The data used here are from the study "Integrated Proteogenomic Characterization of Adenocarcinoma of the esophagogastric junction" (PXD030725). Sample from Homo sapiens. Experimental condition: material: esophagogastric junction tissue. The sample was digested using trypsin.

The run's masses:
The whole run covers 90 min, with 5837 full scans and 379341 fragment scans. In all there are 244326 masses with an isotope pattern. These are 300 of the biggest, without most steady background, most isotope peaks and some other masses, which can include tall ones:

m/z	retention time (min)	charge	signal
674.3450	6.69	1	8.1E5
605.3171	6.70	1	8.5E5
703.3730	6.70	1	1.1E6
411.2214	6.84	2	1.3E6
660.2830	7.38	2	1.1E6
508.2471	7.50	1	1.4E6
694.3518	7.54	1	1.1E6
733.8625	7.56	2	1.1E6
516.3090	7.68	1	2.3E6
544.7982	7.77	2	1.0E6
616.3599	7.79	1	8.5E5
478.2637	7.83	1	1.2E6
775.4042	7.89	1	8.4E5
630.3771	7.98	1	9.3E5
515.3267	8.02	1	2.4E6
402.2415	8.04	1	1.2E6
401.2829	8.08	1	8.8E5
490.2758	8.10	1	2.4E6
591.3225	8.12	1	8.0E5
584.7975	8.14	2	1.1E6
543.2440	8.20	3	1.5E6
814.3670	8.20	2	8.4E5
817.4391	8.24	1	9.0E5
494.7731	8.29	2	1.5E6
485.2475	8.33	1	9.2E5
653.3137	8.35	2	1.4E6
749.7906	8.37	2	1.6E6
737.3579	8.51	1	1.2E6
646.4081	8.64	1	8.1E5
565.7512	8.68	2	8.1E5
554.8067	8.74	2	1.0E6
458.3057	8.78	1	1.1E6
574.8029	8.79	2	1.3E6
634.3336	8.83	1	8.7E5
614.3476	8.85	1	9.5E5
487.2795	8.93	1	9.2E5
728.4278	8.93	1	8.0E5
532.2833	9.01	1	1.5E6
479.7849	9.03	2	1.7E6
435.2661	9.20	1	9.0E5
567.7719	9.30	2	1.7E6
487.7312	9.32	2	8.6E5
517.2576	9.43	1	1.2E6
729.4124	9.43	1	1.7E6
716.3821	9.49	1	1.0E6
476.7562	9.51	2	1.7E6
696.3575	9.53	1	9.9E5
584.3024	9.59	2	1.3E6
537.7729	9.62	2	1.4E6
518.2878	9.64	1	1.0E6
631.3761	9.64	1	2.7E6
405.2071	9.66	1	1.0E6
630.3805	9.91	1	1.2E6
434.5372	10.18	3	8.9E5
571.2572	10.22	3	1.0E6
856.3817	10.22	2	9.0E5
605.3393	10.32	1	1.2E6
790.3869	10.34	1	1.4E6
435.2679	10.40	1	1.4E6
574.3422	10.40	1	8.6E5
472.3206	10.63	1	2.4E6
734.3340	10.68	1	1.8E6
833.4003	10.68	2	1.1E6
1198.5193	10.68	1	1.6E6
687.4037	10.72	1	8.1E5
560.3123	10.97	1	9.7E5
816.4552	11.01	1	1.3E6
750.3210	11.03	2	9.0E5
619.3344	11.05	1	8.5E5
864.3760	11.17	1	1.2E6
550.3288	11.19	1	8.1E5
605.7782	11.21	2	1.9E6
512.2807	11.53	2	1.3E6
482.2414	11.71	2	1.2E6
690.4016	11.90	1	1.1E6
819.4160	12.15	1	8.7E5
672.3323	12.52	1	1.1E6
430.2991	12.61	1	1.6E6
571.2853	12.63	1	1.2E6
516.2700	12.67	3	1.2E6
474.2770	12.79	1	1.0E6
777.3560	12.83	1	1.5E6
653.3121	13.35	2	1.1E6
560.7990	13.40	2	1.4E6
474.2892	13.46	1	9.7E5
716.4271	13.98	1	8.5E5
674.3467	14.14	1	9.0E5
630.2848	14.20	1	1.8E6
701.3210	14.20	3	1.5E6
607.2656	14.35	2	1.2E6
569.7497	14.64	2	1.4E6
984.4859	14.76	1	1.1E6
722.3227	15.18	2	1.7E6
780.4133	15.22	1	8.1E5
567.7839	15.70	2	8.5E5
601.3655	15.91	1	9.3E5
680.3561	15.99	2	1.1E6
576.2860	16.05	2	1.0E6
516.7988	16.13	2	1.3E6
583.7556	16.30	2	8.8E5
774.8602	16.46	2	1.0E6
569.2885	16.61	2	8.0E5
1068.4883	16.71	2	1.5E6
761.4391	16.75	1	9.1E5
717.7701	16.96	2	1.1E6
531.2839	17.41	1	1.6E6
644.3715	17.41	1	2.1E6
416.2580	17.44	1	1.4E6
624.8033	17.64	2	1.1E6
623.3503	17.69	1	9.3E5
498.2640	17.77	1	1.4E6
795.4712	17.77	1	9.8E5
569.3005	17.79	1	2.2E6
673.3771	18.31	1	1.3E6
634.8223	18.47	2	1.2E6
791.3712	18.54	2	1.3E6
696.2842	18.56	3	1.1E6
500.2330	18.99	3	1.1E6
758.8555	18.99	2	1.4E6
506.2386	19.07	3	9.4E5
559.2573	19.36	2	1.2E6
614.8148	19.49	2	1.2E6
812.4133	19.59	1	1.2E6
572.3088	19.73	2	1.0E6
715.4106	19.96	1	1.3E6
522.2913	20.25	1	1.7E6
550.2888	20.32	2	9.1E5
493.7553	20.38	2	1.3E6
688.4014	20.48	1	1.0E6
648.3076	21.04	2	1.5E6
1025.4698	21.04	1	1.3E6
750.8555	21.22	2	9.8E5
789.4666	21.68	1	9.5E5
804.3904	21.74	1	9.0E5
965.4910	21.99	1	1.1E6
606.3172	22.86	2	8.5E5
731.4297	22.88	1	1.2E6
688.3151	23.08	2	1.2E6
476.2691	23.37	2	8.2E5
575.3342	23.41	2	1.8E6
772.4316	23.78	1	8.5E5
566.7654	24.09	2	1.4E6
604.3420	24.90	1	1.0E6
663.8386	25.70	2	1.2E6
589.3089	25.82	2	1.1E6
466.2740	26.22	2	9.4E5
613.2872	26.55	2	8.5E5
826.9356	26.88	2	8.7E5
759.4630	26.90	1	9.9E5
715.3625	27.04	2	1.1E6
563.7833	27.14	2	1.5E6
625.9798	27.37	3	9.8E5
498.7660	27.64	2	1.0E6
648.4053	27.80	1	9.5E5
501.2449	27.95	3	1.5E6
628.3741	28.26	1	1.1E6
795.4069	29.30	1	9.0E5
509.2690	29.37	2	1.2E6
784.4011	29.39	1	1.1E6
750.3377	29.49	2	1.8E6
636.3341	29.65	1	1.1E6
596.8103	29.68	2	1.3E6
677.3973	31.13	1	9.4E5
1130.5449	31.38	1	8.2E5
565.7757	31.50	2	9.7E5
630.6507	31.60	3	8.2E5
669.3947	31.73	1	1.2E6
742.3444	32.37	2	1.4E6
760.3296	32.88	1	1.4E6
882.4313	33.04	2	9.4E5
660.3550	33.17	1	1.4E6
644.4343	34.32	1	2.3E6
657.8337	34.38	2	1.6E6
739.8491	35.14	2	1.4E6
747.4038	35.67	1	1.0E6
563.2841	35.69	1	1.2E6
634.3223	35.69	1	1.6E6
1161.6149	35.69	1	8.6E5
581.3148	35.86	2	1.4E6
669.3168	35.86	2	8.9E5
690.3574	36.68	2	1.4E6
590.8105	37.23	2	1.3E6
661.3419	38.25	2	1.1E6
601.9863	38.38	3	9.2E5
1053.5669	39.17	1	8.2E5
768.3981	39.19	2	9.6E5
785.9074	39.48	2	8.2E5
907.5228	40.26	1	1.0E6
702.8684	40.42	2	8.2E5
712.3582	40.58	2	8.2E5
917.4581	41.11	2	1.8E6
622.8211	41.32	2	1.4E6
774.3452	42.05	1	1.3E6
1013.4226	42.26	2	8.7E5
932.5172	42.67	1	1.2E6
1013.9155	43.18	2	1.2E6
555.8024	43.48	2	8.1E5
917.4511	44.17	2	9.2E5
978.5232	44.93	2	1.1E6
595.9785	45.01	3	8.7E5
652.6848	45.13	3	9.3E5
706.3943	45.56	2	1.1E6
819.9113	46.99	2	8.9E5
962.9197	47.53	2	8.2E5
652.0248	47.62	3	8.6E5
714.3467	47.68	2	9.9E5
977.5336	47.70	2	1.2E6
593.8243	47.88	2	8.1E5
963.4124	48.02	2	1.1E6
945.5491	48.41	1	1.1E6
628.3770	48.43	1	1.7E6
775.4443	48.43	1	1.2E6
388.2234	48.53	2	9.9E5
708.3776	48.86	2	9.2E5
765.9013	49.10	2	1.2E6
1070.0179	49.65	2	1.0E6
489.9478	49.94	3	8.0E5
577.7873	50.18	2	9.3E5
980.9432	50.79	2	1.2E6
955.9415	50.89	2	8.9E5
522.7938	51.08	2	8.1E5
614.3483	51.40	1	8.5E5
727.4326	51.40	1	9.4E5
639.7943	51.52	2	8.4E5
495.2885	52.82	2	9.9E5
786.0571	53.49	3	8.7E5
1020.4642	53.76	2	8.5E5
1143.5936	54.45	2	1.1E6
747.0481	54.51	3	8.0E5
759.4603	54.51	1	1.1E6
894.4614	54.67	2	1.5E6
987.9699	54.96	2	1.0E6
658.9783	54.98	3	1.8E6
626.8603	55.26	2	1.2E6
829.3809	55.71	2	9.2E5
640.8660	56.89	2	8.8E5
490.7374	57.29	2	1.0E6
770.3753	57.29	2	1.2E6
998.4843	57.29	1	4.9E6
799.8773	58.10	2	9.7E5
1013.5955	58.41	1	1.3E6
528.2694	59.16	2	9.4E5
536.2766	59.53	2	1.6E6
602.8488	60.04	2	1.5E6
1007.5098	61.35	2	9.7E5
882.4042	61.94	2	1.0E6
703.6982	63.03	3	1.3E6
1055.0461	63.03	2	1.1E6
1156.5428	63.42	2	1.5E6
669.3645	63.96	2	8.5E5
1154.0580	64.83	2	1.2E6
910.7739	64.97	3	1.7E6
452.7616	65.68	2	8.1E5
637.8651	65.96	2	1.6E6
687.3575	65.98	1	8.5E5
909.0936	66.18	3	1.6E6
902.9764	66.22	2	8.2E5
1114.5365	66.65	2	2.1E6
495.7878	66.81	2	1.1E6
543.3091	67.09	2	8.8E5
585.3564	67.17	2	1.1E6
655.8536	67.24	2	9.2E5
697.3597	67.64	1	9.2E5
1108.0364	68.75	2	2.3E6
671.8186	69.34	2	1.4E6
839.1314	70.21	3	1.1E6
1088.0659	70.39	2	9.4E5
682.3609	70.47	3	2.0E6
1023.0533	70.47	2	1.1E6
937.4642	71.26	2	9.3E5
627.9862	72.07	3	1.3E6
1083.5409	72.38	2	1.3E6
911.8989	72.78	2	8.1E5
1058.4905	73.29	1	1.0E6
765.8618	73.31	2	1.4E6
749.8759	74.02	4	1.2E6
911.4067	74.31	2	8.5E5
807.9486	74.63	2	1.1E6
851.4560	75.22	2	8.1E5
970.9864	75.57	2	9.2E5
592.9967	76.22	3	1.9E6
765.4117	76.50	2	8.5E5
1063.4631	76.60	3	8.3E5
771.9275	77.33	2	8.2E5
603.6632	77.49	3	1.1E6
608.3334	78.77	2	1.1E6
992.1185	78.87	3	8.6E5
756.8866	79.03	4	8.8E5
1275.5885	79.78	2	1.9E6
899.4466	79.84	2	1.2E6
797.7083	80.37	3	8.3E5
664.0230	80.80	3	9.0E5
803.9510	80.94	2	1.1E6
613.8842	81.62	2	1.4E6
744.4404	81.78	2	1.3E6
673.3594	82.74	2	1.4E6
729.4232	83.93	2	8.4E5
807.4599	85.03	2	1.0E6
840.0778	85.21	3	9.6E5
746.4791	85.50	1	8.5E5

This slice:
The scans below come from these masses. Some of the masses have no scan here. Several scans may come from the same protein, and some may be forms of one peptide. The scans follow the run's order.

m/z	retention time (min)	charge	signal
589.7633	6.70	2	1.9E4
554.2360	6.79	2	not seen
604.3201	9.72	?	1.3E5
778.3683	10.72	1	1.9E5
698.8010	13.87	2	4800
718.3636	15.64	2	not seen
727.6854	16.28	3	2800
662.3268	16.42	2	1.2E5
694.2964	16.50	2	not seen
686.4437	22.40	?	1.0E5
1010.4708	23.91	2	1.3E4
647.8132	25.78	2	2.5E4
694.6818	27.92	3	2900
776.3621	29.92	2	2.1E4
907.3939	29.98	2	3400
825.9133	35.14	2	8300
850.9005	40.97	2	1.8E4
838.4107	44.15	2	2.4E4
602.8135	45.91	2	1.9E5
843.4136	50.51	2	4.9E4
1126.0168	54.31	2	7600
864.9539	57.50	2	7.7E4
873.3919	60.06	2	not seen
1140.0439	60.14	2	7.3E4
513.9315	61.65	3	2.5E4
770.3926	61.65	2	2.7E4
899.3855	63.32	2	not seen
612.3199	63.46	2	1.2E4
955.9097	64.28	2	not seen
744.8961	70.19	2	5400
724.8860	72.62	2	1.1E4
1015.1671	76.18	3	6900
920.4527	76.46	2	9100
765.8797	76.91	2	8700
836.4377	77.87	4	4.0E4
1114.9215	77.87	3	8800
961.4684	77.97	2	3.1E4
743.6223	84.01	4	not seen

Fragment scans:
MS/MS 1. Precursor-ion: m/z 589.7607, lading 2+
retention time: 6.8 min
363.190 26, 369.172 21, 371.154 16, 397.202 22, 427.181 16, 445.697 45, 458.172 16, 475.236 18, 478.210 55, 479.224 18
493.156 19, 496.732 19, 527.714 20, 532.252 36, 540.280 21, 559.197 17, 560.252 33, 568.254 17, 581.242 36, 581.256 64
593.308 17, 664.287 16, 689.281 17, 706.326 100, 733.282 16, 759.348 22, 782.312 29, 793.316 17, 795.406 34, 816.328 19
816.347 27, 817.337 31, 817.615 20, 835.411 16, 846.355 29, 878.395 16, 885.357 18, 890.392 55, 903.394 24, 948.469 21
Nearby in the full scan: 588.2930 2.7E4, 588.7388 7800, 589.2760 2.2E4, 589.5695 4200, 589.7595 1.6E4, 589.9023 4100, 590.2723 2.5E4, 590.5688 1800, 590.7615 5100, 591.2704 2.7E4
Match: DDNKDIDSEK (98%)
Protein: Transcription elongation regulator 1 (TCERG1, O14776)
Assignments: 363.190: y(3), 478.210: y(4), 532.252: y(9)^2, 581.256: prec-17^2, 706.326: y(6), 816.328: b(7), 885.357: b(8)-18, 948.469: y(8)

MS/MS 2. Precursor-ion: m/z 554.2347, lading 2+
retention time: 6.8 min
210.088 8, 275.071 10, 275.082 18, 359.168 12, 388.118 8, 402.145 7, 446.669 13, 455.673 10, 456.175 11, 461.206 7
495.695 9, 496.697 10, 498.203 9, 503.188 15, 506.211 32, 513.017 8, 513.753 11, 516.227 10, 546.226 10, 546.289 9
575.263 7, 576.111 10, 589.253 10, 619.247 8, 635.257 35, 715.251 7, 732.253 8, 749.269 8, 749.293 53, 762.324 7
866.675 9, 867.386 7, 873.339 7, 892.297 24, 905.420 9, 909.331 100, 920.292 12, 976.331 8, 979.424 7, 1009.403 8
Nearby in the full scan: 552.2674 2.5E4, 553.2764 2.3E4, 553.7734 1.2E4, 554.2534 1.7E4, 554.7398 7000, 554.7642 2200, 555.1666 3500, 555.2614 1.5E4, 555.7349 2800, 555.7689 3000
Match: VVC[Carbamidomethyl]NEC[Carbamidomethyl]GNR (99%)
Protein: Transcription elongation factor A protein 1 (TCEA1, P23193) (or a close relative)
Assignments: 359.168: b(3), 495.695: y(8)-18^2, 503.188: int. VC[Carbamidomethyl]NE, 506.211: y(4), 635.257: y(5), 749.293: y(6), 892.297: y(7)-17, 909.331: y(7)

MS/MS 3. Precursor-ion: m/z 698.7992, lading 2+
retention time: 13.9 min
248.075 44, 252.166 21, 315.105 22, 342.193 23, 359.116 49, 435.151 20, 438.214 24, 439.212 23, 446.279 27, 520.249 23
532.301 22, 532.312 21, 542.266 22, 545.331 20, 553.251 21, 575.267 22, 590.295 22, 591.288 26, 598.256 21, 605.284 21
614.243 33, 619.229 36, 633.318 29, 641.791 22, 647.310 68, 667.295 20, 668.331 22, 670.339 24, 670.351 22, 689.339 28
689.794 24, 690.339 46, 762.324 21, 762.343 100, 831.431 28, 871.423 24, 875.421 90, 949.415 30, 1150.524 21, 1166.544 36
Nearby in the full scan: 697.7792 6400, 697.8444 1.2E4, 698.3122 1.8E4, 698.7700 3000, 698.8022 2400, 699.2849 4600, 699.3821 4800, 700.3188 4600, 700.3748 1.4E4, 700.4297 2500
Match: DDQYLDDC[Carbamidomethyl]KPK (99%)
Protein: Mediator of RNA polymerase II transcription subunit 12 (MED12, Q93074)
Assignments: 359.116: b(3), 438.214: y(7)^2, 575.267: y(9)-17^2, 647.310: y(5), 689.794: prec-18^2, 762.343: y(6), 875.421: y(7), 1166.544: y(9)

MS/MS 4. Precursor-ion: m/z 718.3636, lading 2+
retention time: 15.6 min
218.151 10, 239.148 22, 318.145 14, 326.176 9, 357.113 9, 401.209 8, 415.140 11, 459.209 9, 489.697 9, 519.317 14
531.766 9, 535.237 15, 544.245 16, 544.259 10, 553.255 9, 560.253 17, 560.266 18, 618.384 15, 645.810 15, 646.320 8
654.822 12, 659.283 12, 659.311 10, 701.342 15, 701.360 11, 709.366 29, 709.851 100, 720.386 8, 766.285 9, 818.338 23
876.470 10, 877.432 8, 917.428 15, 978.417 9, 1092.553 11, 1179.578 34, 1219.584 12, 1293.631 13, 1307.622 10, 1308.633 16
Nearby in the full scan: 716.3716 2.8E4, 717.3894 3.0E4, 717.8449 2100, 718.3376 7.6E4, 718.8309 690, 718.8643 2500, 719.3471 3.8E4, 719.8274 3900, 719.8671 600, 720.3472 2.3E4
Match: KQSTDEEVTSLAK (99%)
Protein: Transcription elongation factor A protein 1 (TCEA1, P23193)
Assignments: 218.151: y(2), 239.148: b(2)-18, 326.176: b(3)-18, 459.209: b(8)^2, 519.317: y(5), 544.245: b(10)-18^2, 553.255: b(10)^2, 560.266: b(5), 618.384: y(6), 645.810: y(12)-17^2, 709.366: prec-18^2, 709.851: prec-17^2, 818.338: b(7), 876.470: y(8), 917.428: b(8), 1092.553: y(10), 1179.578: y(11), 1307.622: y(12)

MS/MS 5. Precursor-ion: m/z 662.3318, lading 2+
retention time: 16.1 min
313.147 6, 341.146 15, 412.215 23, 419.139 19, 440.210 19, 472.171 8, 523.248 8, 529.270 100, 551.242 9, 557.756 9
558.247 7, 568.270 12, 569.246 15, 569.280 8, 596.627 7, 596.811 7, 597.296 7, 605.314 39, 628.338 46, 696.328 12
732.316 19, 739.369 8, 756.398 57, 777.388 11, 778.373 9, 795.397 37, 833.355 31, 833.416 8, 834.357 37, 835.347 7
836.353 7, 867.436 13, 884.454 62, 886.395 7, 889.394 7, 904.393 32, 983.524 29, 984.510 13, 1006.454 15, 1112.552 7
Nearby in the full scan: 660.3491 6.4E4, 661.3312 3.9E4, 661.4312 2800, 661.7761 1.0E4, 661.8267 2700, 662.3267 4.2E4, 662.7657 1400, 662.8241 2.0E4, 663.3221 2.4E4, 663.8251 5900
Match: GGPEVQQVPAGER (99%)
Protein: Fatty acid synthase (FASN, P49327)
Assignments: 313.147: a(4), 341.146: b(4), 412.215: a(5), 440.210: b(5), 529.270: y(5), 551.242: b(6)-17, 568.270: b(6), 605.314: y(11)^2, 628.338: y(6), 696.328: b(7), 739.369: y(7)-17, 756.398: y(7), 777.388: b(8)-18, 778.373: b(8)-17, 795.397: b(8), 867.436: y(8)-17, 884.454: y(8), 983.524: y(9)

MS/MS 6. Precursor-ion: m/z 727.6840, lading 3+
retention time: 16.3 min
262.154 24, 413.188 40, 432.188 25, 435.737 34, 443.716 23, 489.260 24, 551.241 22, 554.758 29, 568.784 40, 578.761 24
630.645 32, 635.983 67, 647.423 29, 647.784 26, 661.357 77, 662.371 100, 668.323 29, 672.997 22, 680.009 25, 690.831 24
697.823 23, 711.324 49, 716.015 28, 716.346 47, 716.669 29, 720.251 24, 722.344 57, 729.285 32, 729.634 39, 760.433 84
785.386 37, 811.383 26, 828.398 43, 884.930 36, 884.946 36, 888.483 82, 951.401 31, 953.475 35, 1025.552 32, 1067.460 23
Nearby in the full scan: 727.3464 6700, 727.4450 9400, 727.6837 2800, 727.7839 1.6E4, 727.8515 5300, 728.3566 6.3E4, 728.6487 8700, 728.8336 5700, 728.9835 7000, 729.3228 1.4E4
Match: FQHLSHYDQHQVTAQVSR (99%)
Protein: Mediator of RNA polymerase II transcription subunit 12 (MED12, Q93074)
Assignments: 262.154: y(2), 413.188: b(3), 435.737: y(8)-18^2, 568.784: y(10)-17^2, 578.761: b(9)^2, 635.983: y(16)^3, 661.357: y(6), 711.324: b(11)^2, 716.346: y(12)^2, 760.433: y(7), 811.383: b(13)^2, 828.398: y(14)^2, 884.946: y(15)^2, 888.483: y(8), 953.475: y(16)^2, 1025.552: y(9)

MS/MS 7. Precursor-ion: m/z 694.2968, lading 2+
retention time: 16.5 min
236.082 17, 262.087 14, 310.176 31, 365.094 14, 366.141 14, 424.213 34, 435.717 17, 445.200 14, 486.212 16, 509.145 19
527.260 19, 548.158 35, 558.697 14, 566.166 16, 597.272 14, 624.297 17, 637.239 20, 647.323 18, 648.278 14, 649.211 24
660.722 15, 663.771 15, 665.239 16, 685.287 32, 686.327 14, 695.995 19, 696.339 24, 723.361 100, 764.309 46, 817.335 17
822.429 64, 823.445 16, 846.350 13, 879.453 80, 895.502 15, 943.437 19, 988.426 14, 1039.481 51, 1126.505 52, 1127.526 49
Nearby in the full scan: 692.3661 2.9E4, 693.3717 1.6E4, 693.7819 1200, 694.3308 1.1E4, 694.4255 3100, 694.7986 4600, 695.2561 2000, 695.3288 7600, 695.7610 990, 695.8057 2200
Match: C[Carbamidomethyl]TSC[Carbamidomethyl]GVVAENYK (99%)
Protein: NAD-dependent protein deacylase sirtuin-5, mitochondrial (SIRT5, Q9NXA8)
Assignments: 262.087: b(2), 310.176: y(2), 424.213: y(3), 509.145: b(4), 548.158: b(5)-18, 566.166: b(5), 624.297: y(5), 637.239: a(6), 665.239: b(6), 685.287: prec-18^2, 723.361: y(6), 764.309: b(7), 817.335: b(8)-18, 822.429: y(7), 879.453: y(8), 1039.481: y(9), 1126.505: y(10)

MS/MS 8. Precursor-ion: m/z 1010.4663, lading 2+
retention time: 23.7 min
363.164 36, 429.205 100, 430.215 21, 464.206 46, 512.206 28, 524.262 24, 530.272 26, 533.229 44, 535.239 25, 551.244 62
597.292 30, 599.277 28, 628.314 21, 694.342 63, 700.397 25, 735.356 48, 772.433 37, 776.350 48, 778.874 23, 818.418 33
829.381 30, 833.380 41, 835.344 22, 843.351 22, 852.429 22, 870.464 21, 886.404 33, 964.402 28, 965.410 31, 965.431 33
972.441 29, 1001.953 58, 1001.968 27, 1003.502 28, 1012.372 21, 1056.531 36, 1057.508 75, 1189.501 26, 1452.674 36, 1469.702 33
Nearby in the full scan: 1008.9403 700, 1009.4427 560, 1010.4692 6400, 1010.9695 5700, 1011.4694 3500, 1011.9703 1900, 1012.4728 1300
Match: YAQTSPQGMPQHPPAPQGQ (99%)
Protein: Far upstream element-binding protein 1 (FUBP1, Q96AE4)
Assignments: 363.164: b(3), 429.205: y(4), 464.206: b(4), 533.229: b(5)-18, 551.244: b(5), 597.292: y(6), 628.314: int. PQHPPA, 694.342: y(7), 735.356: y(14)^2, 776.350: b(7), 778.874: y(15)^2, 829.381: y(16)^2, 833.380: b(8), 964.402: b(9), 965.410: b(9) isotope, 1001.953: prec-17^2, 1056.531: y(10), 1189.501: b(11), 1452.674: y(14)-17, 1469.702: y(14)

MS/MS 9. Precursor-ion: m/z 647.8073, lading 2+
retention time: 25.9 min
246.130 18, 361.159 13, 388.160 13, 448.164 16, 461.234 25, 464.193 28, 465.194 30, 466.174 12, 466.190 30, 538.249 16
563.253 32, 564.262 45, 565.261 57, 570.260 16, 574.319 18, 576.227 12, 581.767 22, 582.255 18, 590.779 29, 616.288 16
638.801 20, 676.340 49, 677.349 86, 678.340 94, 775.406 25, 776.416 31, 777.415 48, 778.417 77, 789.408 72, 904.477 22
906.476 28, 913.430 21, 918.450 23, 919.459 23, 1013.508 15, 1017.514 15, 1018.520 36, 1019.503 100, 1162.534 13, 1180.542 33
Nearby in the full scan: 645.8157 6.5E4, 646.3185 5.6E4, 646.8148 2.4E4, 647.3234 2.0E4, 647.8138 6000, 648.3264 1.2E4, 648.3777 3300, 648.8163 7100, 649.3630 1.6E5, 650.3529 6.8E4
Match: unidentified
Part of the spectrum fits: EFTESQLQEGK [z=2] - 461.234: y(4), 574.319: y(5), 789.408: y(7), 918.450: y(8), 1019.503: y(9)

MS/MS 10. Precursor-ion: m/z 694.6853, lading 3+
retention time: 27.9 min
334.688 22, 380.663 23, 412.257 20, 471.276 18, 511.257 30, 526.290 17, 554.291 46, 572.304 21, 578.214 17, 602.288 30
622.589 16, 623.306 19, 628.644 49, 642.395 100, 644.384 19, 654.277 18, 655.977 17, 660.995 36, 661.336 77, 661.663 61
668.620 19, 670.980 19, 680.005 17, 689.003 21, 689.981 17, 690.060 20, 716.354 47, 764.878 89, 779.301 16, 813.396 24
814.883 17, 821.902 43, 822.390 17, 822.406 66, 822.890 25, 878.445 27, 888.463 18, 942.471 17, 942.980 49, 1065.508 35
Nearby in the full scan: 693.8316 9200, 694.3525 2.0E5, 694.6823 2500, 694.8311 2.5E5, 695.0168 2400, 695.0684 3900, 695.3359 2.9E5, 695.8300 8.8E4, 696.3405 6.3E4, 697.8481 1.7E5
Match: TPQLNPC[Carbamidomethyl]QSDGNKPTVGIR (90%)
Protein: Mediator of RNA polymerase II transcription subunit 12 (MED12, Q93074)
Assignments: 471.276: y(9)^2, 554.291: b(5), 572.304: y(11)^2, 642.395: y(6), 689.003: prec-17^3, 716.354: y(13)^2, 764.878: y(14)^2, 813.396: y(15)-17^2, 821.902: y(15)^2, 822.406: y(15)^2 isotope, 878.445: y(16)^2, 942.471: y(17)^2

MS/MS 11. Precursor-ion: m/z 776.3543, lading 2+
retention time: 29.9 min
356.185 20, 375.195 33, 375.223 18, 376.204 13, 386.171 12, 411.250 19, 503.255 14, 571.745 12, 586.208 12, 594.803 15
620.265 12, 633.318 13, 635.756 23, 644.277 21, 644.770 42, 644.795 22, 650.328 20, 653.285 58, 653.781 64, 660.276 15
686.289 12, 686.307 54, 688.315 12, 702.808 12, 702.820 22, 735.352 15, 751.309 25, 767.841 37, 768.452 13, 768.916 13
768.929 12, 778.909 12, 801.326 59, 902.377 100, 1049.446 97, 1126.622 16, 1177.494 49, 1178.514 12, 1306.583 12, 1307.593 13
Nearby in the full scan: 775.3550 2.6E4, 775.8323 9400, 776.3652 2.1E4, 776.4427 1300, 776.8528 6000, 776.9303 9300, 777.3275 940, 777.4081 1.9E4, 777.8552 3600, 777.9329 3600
Match: FVQQFTDMEHNR (99%)
Protein: Fatty acid synthase (FASN, P49327)
Assignments: 503.255: b(4), 644.277: y(10)-18^2, 644.770: y(10)-17^2, 650.328: b(5), 653.285: y(10)^2, 653.781: y(10)^2 isotope, 686.307: y(5), 702.820: y(11)^2, 767.841: prec-17^2, 801.326: y(6), 902.377: y(7), 1049.446: y(8), 1177.494: y(9)

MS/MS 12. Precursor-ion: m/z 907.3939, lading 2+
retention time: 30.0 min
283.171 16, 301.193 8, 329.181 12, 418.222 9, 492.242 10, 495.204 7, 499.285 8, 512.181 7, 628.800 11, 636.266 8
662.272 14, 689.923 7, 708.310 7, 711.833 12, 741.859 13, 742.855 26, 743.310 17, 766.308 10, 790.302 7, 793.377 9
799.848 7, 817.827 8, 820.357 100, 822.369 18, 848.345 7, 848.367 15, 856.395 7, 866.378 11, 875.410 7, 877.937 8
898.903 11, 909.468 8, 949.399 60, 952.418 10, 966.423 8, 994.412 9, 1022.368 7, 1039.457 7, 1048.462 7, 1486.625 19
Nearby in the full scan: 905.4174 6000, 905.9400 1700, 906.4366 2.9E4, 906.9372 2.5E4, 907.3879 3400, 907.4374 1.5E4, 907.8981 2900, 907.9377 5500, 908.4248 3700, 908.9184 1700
Match: NTIYC[Carbamidomethyl]NVEPSESNMR (99%)
Protein: Mediator of RNA polymerase II transcription subunit 12 (MED12, Q93074)
Assignments: 301.193: a(3), 329.181: b(3), 492.242: b(4), 636.266: y(5), 743.310: y(12)^2, 766.308: b(6), 799.848: y(13)^2, 820.357: y(7), 848.367: b(7)-17, 949.399: y(8), 966.423: a(8), 994.412: b(8), 1048.462: y(9)

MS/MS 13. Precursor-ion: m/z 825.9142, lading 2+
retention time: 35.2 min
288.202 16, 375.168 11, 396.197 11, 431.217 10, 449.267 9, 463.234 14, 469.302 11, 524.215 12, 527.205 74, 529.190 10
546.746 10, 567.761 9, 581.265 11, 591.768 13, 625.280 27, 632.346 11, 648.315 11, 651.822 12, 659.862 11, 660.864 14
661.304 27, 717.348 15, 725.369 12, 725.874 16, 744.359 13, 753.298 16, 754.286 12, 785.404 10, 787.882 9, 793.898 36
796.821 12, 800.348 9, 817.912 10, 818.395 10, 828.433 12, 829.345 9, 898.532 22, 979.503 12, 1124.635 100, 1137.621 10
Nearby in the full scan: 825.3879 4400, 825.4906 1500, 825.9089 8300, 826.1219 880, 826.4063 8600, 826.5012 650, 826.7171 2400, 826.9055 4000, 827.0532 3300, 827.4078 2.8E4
Match: SNMGHPEPASGLAALAK (90%)
Protein: Fatty acid synthase (FASN, P49327)
Assignments: 524.215: b(11)-18^2, 527.205: b(5), 581.265: b(12)-17^2, 625.280: b(13)^2, 659.862: y(14)^2, 717.348: b(15)^2, 725.369: y(15)^2, 725.874: y(15)^2 isotope, 744.359: b(16)-17^2, 753.298: b(7), 898.532: y(10), 1124.635: y(12)

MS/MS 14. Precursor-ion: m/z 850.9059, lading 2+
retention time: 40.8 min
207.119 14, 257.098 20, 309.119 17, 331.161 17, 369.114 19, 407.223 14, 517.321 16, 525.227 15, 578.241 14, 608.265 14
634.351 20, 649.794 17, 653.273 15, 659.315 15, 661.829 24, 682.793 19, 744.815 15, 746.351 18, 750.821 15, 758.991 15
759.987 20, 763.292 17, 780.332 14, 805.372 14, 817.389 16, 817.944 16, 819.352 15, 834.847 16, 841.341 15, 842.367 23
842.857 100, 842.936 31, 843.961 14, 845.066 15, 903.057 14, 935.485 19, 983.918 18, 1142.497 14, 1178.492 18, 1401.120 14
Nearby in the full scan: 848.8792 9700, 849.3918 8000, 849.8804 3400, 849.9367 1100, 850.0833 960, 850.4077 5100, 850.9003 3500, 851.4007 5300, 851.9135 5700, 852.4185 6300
Match: SVSFEDTEATQVYPK (40%) / none of these (60%)
Protein: BRISC and BRCA1-A complex member 2 (BABAM2, Q9NXR7), if the peptide is right
Assignments: 407.223: y(3), 634.351: y(5), 935.485: y(8), 1178.492: b(11)-17

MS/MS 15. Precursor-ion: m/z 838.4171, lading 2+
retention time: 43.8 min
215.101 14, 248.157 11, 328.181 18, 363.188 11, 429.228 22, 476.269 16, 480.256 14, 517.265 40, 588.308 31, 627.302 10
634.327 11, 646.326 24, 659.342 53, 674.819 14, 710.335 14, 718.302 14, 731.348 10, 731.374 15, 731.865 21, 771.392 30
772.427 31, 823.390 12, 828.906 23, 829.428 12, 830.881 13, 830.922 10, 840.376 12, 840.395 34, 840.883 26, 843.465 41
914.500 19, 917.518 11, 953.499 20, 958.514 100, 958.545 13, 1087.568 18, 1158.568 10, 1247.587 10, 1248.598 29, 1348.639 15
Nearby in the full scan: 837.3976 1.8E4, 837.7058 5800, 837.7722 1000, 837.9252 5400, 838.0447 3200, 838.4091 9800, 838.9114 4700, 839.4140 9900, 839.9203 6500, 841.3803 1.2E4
Match: DVITC[Carbamidomethyl]EPQGSLIDTK (99%)
Protein: Mediator of RNA polymerase II transcription subunit 12 (MED12, Q93074)
Assignments: 215.101: b(2), 248.157: y(2), 328.181: b(3), 363.188: y(3), 429.228: b(4), 476.269: y(4), 674.819: y(12)^2, 718.302: b(6), 731.374: y(13)^2, 843.465: y(8)-18, 958.514: y(9), 1087.568: y(10), 1247.587: y(11), 1348.639: y(12)
Further peaks fit a co-eluting peptide: FLEQQNAALAAEVNR [z=2] - 588.308: y(5), 659.342: y(6), 772.427: y(7), 914.500: y(9)

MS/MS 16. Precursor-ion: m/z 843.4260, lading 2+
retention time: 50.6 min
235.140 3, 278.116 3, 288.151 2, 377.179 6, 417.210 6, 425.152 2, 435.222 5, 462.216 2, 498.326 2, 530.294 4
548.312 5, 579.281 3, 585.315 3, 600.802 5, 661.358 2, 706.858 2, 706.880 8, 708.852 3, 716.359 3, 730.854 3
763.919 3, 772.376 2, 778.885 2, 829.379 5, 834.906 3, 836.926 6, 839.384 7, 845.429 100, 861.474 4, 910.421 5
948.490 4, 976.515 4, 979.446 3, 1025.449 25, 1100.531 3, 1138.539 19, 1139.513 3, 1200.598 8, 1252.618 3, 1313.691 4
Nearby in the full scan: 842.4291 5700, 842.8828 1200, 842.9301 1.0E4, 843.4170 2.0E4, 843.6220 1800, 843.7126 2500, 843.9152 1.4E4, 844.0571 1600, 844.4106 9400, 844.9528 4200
Match: VYATILN[Deamidated]AGTNTDGFK (90%)
Protein: Fatty acid synthase (FASN, P49327)
Assignments: 235.140: a(2), 417.210: b(4)-18, 435.222: b(4), 530.294: b(5)-18, 548.312: b(5), 834.906: prec-17^2, 839.384: y(8), 910.421: y(9), 1025.449: y(10), 1138.539: y(11)

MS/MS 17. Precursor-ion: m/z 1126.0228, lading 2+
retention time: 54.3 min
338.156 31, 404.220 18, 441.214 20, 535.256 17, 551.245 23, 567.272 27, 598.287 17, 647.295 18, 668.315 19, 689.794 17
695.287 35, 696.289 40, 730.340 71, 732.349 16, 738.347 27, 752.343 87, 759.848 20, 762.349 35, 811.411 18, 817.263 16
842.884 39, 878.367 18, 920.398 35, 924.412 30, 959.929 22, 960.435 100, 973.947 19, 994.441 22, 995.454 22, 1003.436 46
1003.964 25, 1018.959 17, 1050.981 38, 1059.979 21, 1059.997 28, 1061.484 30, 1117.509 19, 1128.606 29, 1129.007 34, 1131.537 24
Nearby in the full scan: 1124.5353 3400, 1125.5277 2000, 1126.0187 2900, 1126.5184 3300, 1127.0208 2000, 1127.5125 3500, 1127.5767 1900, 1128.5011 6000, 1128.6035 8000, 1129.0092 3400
Match: HAQPTC[Carbamidomethyl]PGAQLC[Carbamidomethyl]TVYYASLN (90%)
Protein: Fatty acid synthase (FASN, P49327)
Assignments: 404.220: y(4), 535.256: b(5), 567.272: y(5), 695.287: b(6), 730.340: y(6), 752.343: b(14)-18^2, 811.411: y(7)-18, 842.884: b(15)^2, 920.398: b(9), 924.412: b(16)^2, 959.929: b(17)^2, 994.441: b(18)-18^2, 1003.436: b(18)^2, 1050.981: b(19)-18^2, 1059.997: b(19)^2, 1117.509: prec-17^2

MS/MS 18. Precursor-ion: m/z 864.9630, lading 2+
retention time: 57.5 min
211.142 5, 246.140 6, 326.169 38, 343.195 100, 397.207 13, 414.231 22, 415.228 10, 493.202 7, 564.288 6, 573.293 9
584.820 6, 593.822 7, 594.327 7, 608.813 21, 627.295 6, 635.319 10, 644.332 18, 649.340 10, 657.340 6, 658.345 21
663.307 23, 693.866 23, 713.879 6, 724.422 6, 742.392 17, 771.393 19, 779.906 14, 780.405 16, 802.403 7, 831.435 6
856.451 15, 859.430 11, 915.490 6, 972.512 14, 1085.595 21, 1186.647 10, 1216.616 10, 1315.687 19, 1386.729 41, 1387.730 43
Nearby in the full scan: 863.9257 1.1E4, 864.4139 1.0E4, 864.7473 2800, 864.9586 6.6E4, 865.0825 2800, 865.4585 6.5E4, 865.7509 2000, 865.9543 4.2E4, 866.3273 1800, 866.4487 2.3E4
Match: TGSEGTVVQLLANHFR (50%) / none of these (50%)
Protein: Piwi-like protein 3 (PIWIL3, Q7Z3Z3), if the peptide is right
Assignments: 573.293: y(4), 627.295: y(5)-17, 644.332: y(5), 856.451: prec-17^2, 859.430: b(9), 972.512: b(10), 1085.595: b(11)

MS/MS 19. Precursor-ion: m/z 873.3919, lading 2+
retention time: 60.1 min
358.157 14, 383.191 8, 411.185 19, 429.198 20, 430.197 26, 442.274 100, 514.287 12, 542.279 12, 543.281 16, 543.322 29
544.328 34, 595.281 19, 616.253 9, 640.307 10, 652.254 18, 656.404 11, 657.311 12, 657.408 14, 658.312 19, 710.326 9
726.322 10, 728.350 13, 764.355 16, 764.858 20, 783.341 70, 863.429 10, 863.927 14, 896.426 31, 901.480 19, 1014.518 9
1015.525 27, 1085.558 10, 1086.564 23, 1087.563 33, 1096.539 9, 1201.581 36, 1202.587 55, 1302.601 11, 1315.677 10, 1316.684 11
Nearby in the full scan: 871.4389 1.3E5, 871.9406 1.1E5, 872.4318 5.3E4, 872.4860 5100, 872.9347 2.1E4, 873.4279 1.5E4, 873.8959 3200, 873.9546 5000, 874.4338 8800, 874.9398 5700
Match: W[Dioxidation]TSQDSLLGMEFSGR (40%) / none of these (60%)
Protein: Fatty acid synthase (FASN, P49327), if the peptide is right
Assignments: 595.281: y(5), 726.322: y(6), 764.355: y(14)^2, 764.858: y(14)^2 isotope, 783.341: y(7), 896.426: y(8), 1096.539: y(10)

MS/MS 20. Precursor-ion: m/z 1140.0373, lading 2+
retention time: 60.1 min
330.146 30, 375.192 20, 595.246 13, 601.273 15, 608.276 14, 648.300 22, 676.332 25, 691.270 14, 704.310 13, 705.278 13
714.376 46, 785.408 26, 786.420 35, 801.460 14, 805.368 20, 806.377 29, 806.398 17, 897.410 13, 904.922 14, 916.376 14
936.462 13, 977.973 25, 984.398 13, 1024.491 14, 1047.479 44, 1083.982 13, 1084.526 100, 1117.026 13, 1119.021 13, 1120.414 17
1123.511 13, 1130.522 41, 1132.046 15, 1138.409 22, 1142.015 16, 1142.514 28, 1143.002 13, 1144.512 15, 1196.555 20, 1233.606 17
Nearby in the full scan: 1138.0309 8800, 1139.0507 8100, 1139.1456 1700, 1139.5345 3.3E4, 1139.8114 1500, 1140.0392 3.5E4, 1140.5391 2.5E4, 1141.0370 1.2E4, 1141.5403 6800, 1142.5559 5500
Match: unidentified

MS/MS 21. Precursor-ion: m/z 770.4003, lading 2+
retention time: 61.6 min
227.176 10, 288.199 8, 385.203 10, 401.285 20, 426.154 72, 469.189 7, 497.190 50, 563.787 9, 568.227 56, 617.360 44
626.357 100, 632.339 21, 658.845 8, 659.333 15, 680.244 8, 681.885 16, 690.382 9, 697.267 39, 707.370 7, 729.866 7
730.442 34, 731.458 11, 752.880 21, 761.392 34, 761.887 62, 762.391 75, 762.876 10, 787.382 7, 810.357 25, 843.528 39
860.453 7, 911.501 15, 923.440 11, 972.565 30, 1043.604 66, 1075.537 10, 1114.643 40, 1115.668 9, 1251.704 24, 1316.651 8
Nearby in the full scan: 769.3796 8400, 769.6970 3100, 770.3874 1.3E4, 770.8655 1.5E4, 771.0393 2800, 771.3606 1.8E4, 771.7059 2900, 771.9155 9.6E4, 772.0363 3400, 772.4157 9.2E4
Match: C[Carbamidomethyl]QHAAEIITDLLR (99%)
Protein: Far upstream element-binding protein 1 (FUBP1, Q96AE4)
Assignments: 227.176: int. II, 288.199: y(2), 401.285: y(3), 426.154: b(3), 497.190: b(4), 568.227: b(5), 617.360: y(5), 626.357: y(11)^2, 680.244: b(6)-17, 690.382: y(12)^2, 697.267: b(6), 730.442: y(6), 761.392: prec-18^2, 761.887: prec-17^2, 762.391: prec-17^2 isotope, 810.357: b(7), 843.528: y(7), 923.440: b(8), 972.565: y(8), 1043.604: y(9), 1114.643: y(10), 1251.704: y(11)

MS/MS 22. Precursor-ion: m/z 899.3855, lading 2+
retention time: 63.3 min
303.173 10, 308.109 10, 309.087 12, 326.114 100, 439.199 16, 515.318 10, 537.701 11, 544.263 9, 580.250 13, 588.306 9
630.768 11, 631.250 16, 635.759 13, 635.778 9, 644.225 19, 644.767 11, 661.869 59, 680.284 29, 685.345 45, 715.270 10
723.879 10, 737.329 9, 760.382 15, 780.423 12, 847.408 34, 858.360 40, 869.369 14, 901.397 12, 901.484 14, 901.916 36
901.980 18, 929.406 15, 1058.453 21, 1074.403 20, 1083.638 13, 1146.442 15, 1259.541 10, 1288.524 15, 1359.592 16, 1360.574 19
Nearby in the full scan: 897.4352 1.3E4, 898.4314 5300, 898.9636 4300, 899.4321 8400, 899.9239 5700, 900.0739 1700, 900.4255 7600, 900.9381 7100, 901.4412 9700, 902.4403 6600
Match: LTPGC[Carbamidomethyl]EAEAETEAIC[Carbamidomethyl]F (90%)
Protein: Fatty acid synthase (FASN, P49327)
Assignments: 326.114: y(2), 439.199: y(3), 858.360: b(8), 869.369: y(7), 929.406: b(9), 1058.453: b(10), 1288.524: b(12), 1359.592: b(13)

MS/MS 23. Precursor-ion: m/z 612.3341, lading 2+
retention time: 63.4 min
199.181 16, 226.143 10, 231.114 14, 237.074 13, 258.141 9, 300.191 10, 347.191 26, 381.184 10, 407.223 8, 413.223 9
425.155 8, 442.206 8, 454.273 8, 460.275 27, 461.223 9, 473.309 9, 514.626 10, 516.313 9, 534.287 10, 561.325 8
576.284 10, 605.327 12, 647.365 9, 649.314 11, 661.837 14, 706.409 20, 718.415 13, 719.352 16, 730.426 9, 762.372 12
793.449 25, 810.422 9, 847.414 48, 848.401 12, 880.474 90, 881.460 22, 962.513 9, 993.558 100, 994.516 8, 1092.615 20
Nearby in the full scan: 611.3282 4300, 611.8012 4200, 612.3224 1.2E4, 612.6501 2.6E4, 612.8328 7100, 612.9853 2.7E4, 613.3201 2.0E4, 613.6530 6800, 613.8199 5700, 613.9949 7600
Match: MVLSSFVLAEK (99%)
Protein: Fatty acid synthase (FASN, P49327)
Assignments: 231.114: b(2), 258.141: y(2)-18, 300.191: int. VLS, 347.191: y(3), 413.223: b(4)-18, 460.275: y(4), 706.409: y(6), 793.449: y(7), 880.474: y(8), 993.558: y(9)

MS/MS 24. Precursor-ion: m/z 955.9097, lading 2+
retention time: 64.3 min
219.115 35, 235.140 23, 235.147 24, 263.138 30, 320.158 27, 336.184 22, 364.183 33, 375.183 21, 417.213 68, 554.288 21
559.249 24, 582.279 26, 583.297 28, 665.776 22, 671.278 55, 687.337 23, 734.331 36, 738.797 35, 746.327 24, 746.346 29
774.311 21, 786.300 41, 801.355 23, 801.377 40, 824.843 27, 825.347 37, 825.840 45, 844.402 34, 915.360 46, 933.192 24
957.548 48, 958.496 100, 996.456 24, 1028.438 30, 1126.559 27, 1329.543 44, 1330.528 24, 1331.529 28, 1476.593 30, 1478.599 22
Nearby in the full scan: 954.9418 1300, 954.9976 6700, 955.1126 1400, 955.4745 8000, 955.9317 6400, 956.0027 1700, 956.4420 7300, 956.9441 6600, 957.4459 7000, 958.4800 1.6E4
Match: YVTAFN[Deamidated]GELEDYMSDR (90%)
Protein: DNA repair protein XRCC1 (XRCC1, P18887)
Assignments: 235.147: a(2), 263.138: b(2), 320.158: int. TAF, 364.183: b(3), 417.213: b(4)-18, 671.278: y(5), 738.797: y(12)^2, 774.311: y(13)^2, 786.300: y(6), 824.843: y(14)^2, 825.347: y(14)^2 isotope, 915.360: y(7), 996.456: b(9), 1028.438: y(8), 1329.543: y(11), 1476.593: y(12)

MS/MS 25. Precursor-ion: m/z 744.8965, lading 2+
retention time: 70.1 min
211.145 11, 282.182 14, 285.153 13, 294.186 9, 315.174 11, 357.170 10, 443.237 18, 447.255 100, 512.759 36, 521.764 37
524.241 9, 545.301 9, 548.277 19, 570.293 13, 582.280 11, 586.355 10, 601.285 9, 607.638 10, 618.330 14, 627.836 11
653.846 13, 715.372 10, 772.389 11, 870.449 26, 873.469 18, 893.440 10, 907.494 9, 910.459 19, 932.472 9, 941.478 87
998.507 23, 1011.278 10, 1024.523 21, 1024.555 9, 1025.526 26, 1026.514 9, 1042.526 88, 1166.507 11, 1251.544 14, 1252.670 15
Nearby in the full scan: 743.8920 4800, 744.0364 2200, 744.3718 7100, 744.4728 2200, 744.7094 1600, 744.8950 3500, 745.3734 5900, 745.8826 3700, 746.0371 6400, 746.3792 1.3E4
Match: KWQAQDLATPLAF (99%)
Protein: NAD-dependent protein deacylase sirtuin-5, mitochondrial (SIRT5, Q9NXA8)
Assignments: 282.182: int. PLA, 315.174: b(2), 443.237: b(3), 447.255: y(4), 512.759: b(9)-18^2, 521.764: b(9)^2, 570.293: b(10)^2, 618.330: b(11)-17^2, 653.846: b(12)-17^2, 870.449: b(7), 941.478: b(8), 1024.523: b(9)-18, 1025.526: b(9)-18 isotope, 1042.526: b(9), 1252.670: b(11)

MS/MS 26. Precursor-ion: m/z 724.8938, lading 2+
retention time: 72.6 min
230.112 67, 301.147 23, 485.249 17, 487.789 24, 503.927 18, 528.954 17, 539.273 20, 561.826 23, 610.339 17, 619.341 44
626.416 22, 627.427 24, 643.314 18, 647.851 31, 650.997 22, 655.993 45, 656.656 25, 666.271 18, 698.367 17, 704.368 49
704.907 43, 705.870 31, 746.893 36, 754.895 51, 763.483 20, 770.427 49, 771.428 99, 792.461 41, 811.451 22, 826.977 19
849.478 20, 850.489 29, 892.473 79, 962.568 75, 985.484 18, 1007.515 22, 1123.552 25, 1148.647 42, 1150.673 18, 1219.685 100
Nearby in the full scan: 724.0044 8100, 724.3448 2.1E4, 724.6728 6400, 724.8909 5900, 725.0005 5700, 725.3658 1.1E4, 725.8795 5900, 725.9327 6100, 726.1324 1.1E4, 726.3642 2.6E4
Match: VLLSLEHGLWAPN (99%)
Protein: Fatty acid synthase (FASN, P49327)
Assignments: 230.112: y(2), 301.147: y(3), 610.339: b(11)^2, 792.461: b(7), 849.478: b(8), 962.568: b(9), 1123.552: y(10), 1148.647: b(10), 1219.685: b(11)

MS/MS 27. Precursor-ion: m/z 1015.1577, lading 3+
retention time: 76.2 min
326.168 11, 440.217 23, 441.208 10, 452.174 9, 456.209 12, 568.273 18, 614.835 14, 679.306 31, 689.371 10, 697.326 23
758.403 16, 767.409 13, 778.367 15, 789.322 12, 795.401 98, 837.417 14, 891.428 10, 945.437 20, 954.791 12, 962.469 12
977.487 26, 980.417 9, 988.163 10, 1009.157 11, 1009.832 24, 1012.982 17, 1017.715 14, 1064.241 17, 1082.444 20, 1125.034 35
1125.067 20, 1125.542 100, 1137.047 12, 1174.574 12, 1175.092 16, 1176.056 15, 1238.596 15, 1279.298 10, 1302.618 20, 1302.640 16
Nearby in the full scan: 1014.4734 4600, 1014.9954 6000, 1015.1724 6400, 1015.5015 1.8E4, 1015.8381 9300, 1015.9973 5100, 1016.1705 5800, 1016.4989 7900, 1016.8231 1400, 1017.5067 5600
Compared with scan 5, this peptide measures about 1719.80 Da heavier. The peaks in common include scan 5's b(5), b(6) and b(8).
Match: GGPEVQQVPAGERPLWFIC[Carbamidomethyl]SGMGTQWR (90%)
Protein: Fatty acid synthase (FASN, P49327)
Assignments: 440.217: b(5), 568.273: b(6), 679.306: b(7)-17, 758.403: b(15)^2, 767.409: a(8), 778.367: y(6), 795.401: b(8), 1009.157: prec-18^3, 1082.444: y(9), 1125.034: y(19)^2, 1174.574: y(20)^2, 1238.596: y(21)^2, 1302.640: y(22)^2

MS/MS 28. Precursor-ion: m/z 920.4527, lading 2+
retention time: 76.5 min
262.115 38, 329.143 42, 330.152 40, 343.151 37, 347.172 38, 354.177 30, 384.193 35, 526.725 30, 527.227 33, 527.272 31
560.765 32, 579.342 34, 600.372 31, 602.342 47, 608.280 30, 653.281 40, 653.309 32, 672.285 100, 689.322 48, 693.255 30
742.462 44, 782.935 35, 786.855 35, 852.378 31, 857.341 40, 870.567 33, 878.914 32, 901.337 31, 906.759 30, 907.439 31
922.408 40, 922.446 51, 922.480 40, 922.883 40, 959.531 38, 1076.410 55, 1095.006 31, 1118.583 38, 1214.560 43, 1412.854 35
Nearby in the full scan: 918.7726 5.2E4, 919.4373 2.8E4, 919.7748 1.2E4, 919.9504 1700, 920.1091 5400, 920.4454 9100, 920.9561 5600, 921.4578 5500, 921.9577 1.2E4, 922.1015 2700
Match: VNDIAILC[Carbamidomethyl]AELTGYC[Carbamidomethyl]K (60%) / none of these (40%)
Protein: Mediator of RNA polymerase II transcription subunit 12 (MED12, Q93074), if the peptide is right
Assignments: 329.143: b(3), 527.227: y(4), 852.378: y(7)-18, 1214.560: y(10)

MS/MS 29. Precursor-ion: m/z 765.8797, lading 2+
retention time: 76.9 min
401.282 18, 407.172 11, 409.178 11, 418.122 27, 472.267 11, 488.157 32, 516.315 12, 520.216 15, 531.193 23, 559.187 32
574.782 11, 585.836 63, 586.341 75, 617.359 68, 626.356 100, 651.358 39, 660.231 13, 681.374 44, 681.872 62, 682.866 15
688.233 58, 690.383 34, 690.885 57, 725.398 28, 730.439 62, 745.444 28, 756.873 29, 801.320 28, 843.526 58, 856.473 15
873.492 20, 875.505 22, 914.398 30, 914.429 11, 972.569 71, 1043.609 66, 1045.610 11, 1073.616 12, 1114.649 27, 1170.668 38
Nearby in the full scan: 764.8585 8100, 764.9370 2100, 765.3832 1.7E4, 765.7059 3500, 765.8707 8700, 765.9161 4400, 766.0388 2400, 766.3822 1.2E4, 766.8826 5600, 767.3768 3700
Compared with scan 21, this peptide measures about 9.04 Da lighter. Recurring here: scan 21's y(5), y(6), y(7), y(8), y(9), y(10), y(11)^2 and y(12)^2. Moved by the same mass: scan 21's b(4) to 488.157, b(5) to 559.187, b(6) to 688.233, b(7) to 801.320, b(8) to 914.398.
Match: C[Trioxidation]QHAAEIITDLLR (90%)
Protein: Far upstream element-binding protein 1 (FUBP1, Q96AE4)
Assignments: 401.282: y(3), 409.178: int. HAAE, 488.157: b(4), 516.315: y(4), 531.193: a(5), 559.187: b(5), 617.359: y(5), 626.356: y(11)^2, 681.374: y(12)-18^2, 681.872: y(12)-17^2, 688.233: b(6), 690.383: y(12)^2, 690.885: y(12)^2 isotope, 730.439: y(6), 756.873: prec-18^2, 801.320: b(7), 843.526: y(7), 914.398: b(8), 972.569: y(8), 1043.609: y(9), 1114.649: y(10)

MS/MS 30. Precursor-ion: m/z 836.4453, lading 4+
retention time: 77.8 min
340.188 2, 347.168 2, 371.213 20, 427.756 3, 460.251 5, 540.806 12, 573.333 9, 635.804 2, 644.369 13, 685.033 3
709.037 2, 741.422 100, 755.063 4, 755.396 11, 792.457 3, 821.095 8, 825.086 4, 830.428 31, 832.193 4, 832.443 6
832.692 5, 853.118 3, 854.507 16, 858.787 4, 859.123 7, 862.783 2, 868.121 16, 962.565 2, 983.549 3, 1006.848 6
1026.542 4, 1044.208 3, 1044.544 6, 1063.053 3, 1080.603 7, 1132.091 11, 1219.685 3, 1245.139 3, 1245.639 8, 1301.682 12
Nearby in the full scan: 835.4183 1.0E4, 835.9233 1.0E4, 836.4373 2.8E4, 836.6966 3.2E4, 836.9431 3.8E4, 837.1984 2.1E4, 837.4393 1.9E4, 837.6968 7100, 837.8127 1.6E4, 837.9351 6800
Relative to scan 26, this peptide measures about 1893.98 Da heavier. Shared peaks include scan 26's b(7), b(9) and b(11).
Match: VLLSLEHGLWAPNLHFHSPNPEIPALLDGR (90%)
Protein: Fatty acid synthase (FASN, P49327)
Assignments: 340.188: int. PEI, 347.168: y(3), 371.213: y(7)^2, 427.756: y(8)^2, 460.251: y(4), 540.806: y(10)^2, 573.333: y(5), 644.369: y(6), 741.422: y(7), 755.063: b(20)^3, 755.396: b(20)^3 isotope, 792.457: b(7), 830.428: b(22)^3, 832.193: prec-17^4, 832.443: b(15)-17^2, 854.507: y(8), 868.121: b(23)^3, 962.565: b(9), 983.549: y(9), 1026.542: b(18)^2, 1044.208: y(28)^3, 1044.544: y(28)^3 isotope, 1080.603: y(10), 1132.091: b(20)^2, 1219.685: b(11), 1245.139: b(22)^2, 1245.639: b(22)^2 isotope, 1301.682: b(23)^2

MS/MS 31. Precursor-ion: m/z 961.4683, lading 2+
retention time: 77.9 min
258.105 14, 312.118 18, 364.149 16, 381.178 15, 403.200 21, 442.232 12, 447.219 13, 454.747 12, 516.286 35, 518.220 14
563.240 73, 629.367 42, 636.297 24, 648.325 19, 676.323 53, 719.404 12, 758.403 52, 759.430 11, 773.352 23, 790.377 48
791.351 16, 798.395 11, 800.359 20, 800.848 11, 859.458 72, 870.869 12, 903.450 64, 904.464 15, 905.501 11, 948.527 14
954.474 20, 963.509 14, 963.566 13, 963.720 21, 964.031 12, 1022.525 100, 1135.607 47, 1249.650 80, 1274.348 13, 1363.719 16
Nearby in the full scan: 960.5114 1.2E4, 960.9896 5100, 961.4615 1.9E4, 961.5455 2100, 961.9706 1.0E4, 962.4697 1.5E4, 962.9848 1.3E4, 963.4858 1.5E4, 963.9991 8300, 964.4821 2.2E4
Match: PFLDYYDLVDGVSYQK (40%) / none of these (60%)
Protein: Torsin-1A (TOR1A, O14656), if the peptide is right
Assignments: 636.297: b(5)

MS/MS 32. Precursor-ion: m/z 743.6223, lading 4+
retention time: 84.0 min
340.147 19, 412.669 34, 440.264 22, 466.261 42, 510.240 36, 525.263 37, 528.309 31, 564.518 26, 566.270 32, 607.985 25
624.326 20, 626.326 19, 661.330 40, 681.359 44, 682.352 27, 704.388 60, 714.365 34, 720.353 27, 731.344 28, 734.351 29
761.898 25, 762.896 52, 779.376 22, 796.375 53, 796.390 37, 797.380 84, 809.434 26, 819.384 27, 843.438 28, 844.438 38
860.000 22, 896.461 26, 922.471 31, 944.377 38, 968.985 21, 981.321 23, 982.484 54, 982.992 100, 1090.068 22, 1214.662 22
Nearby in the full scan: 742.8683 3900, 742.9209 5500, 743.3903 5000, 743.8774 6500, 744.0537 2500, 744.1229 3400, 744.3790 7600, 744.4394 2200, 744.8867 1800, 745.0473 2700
Match: MHAGLIDAIKPFLDYYDLVDGVSYQK (90%)
Protein: Torsin-1A (TOR1A, O14656)
Assignments: 340.147: b(3), 510.240: b(5), 525.263: y(4), 624.326: y(5), 681.359: y(6), 704.388: b(13)^2, 720.353: b(7)-18, 761.898: b(14)^2, 796.390: y(7), 843.438: b(15)^2, 922.471: b(9), 982.484: b(17)^2, 982.992: b(17)^2 isotope

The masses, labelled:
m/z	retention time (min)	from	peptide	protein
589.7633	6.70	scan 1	DDNKDIDSEK	TCERG1
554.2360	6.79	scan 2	VVC[Carbamidomethyl]NEC[Carbamidomethyl]GNR	TCEA1 (or a close relative)
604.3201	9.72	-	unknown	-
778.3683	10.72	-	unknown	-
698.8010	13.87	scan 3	DDQYLDDC[Carbamidomethyl]KPK	MED12
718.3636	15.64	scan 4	KQSTDEEVTSLAK	TCEA1
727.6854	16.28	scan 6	FQHLSHYDQHQVTAQVSR	MED12
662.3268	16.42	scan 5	GGPEVQQVPAGER	FASN
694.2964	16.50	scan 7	C[Carbamidomethyl]TSC[Carbamidomethyl]GVVAENYK	SIRT5
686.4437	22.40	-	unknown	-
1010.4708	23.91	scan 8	YAQTSPQGMPQHPPAPQGQ	FUBP1
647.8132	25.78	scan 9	unknown	-
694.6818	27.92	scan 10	TPQLNPC[Carbamidomethyl]QSDGNKPTVGIR	MED12
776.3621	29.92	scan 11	FVQQFTDMEHNR	FASN
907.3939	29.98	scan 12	NTIYC[Carbamidomethyl]NVEPSESNMR	MED12
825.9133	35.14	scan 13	SNMGHPEPASGLAALAK	FASN
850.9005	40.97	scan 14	SVSFEDTEATQVYPK (only a guess)	BABAM2, if the peptide is right
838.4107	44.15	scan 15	DVITC[Carbamidomethyl]EPQGSLIDTK	MED12
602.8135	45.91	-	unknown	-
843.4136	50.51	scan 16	VYATILN[Deamidated]AGTNTDGFK	FASN
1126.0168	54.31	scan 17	HAQPTC[Carbamidomethyl]PGAQLC[Carbamidomethyl]TVYYASLN	FASN
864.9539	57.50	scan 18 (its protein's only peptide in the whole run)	TGSEGTVVQLLANHFR (only a guess)	PIWIL3, if the peptide is right (rests on one peptide)
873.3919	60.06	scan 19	W[Dioxidation]TSQDSLLGMEFSGR (only a guess)	FASN, if the peptide is right
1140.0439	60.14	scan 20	unknown	-
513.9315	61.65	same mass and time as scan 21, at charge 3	C[Carbamidomethyl]QHAAEIITDLLR	FUBP1
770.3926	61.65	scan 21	C[Carbamidomethyl]QHAAEIITDLLR	FUBP1
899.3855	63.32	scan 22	LTPGC[Carbamidomethyl]EAEAETEAIC[Carbamidomethyl]F	FASN
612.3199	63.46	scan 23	MVLSSFVLAEK	FASN
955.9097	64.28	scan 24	YVTAFN[Deamidated]GELEDYMSDR	XRCC1
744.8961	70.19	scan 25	KWQAQDLATPLAF	SIRT5
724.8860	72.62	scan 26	VLLSLEHGLWAPN	FASN
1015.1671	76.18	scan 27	GGPEVQQVPAGERPLWFIC[Carbamidomethyl]SGMGTQWR	FASN
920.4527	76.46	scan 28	VNDIAILC[Carbamidomethyl]AELTGYC[Carbamidomethyl]K (uncertain)	MED12, if the peptide is right
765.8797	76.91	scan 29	C[Trioxidation]QHAAEIITDLLR	FUBP1
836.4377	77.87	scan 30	VLLSLEHGLWAPNLHFHSPNPEIPALLDGR	FASN
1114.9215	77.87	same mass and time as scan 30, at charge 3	VLLSLEHGLWAPNLHFHSPNPEIPALLDGR	FASN
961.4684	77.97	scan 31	PFLDYYDLVDGVSYQK (only a guess)	TOR1A, if the peptide is right
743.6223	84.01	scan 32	MHAGLIDAIKPFLDYYDLVDGVSYQK	TOR1A

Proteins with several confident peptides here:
- Scans 2 and 4: 2 peptides of Transcription elongation factor A protein 1 (TCEA1, P23193). These scans cover residues 55-67 and 289-297 of its 301 residues. 1 of the peptides could also come from a close relative.
- Scans 3, 6, 10, 12 and 15: 5 peptides of Mediator of RNA polymerase II transcription subunit 12 (MED12, Q93074). These scans cover residues 833-850, 1002-1016, 1182-1200, 1516-1526 and 1647-1661 of its 2177 residues. Scan 28 may belong here too.
- Scans 5, 11, 13, 16, 17, 22, 23, 26, 27 and 30: 10 peptides of Fatty acid synthase (FASN, P49327). These scans cover residues 242-257, 327-373, 478-504, 1553-1572, 2104-2114 and 2355-2382 of its 2511 residues. Scan 19 may belong here too.
- Scans 7 and 25: 2 peptides of NAD-dependent protein deacylase sirtuin-5, mitochondrial (SIRT5, Q9NXA8). These scans cover residues 79-91 and 166-177 of its 310 residues.
- Scans 8, 21 and 29: 2 peptides of Far upstream element-binding protein 1 (FUBP1, Q96AE4). These scans cover residues 332-344 and 626-644 of its 644 residues.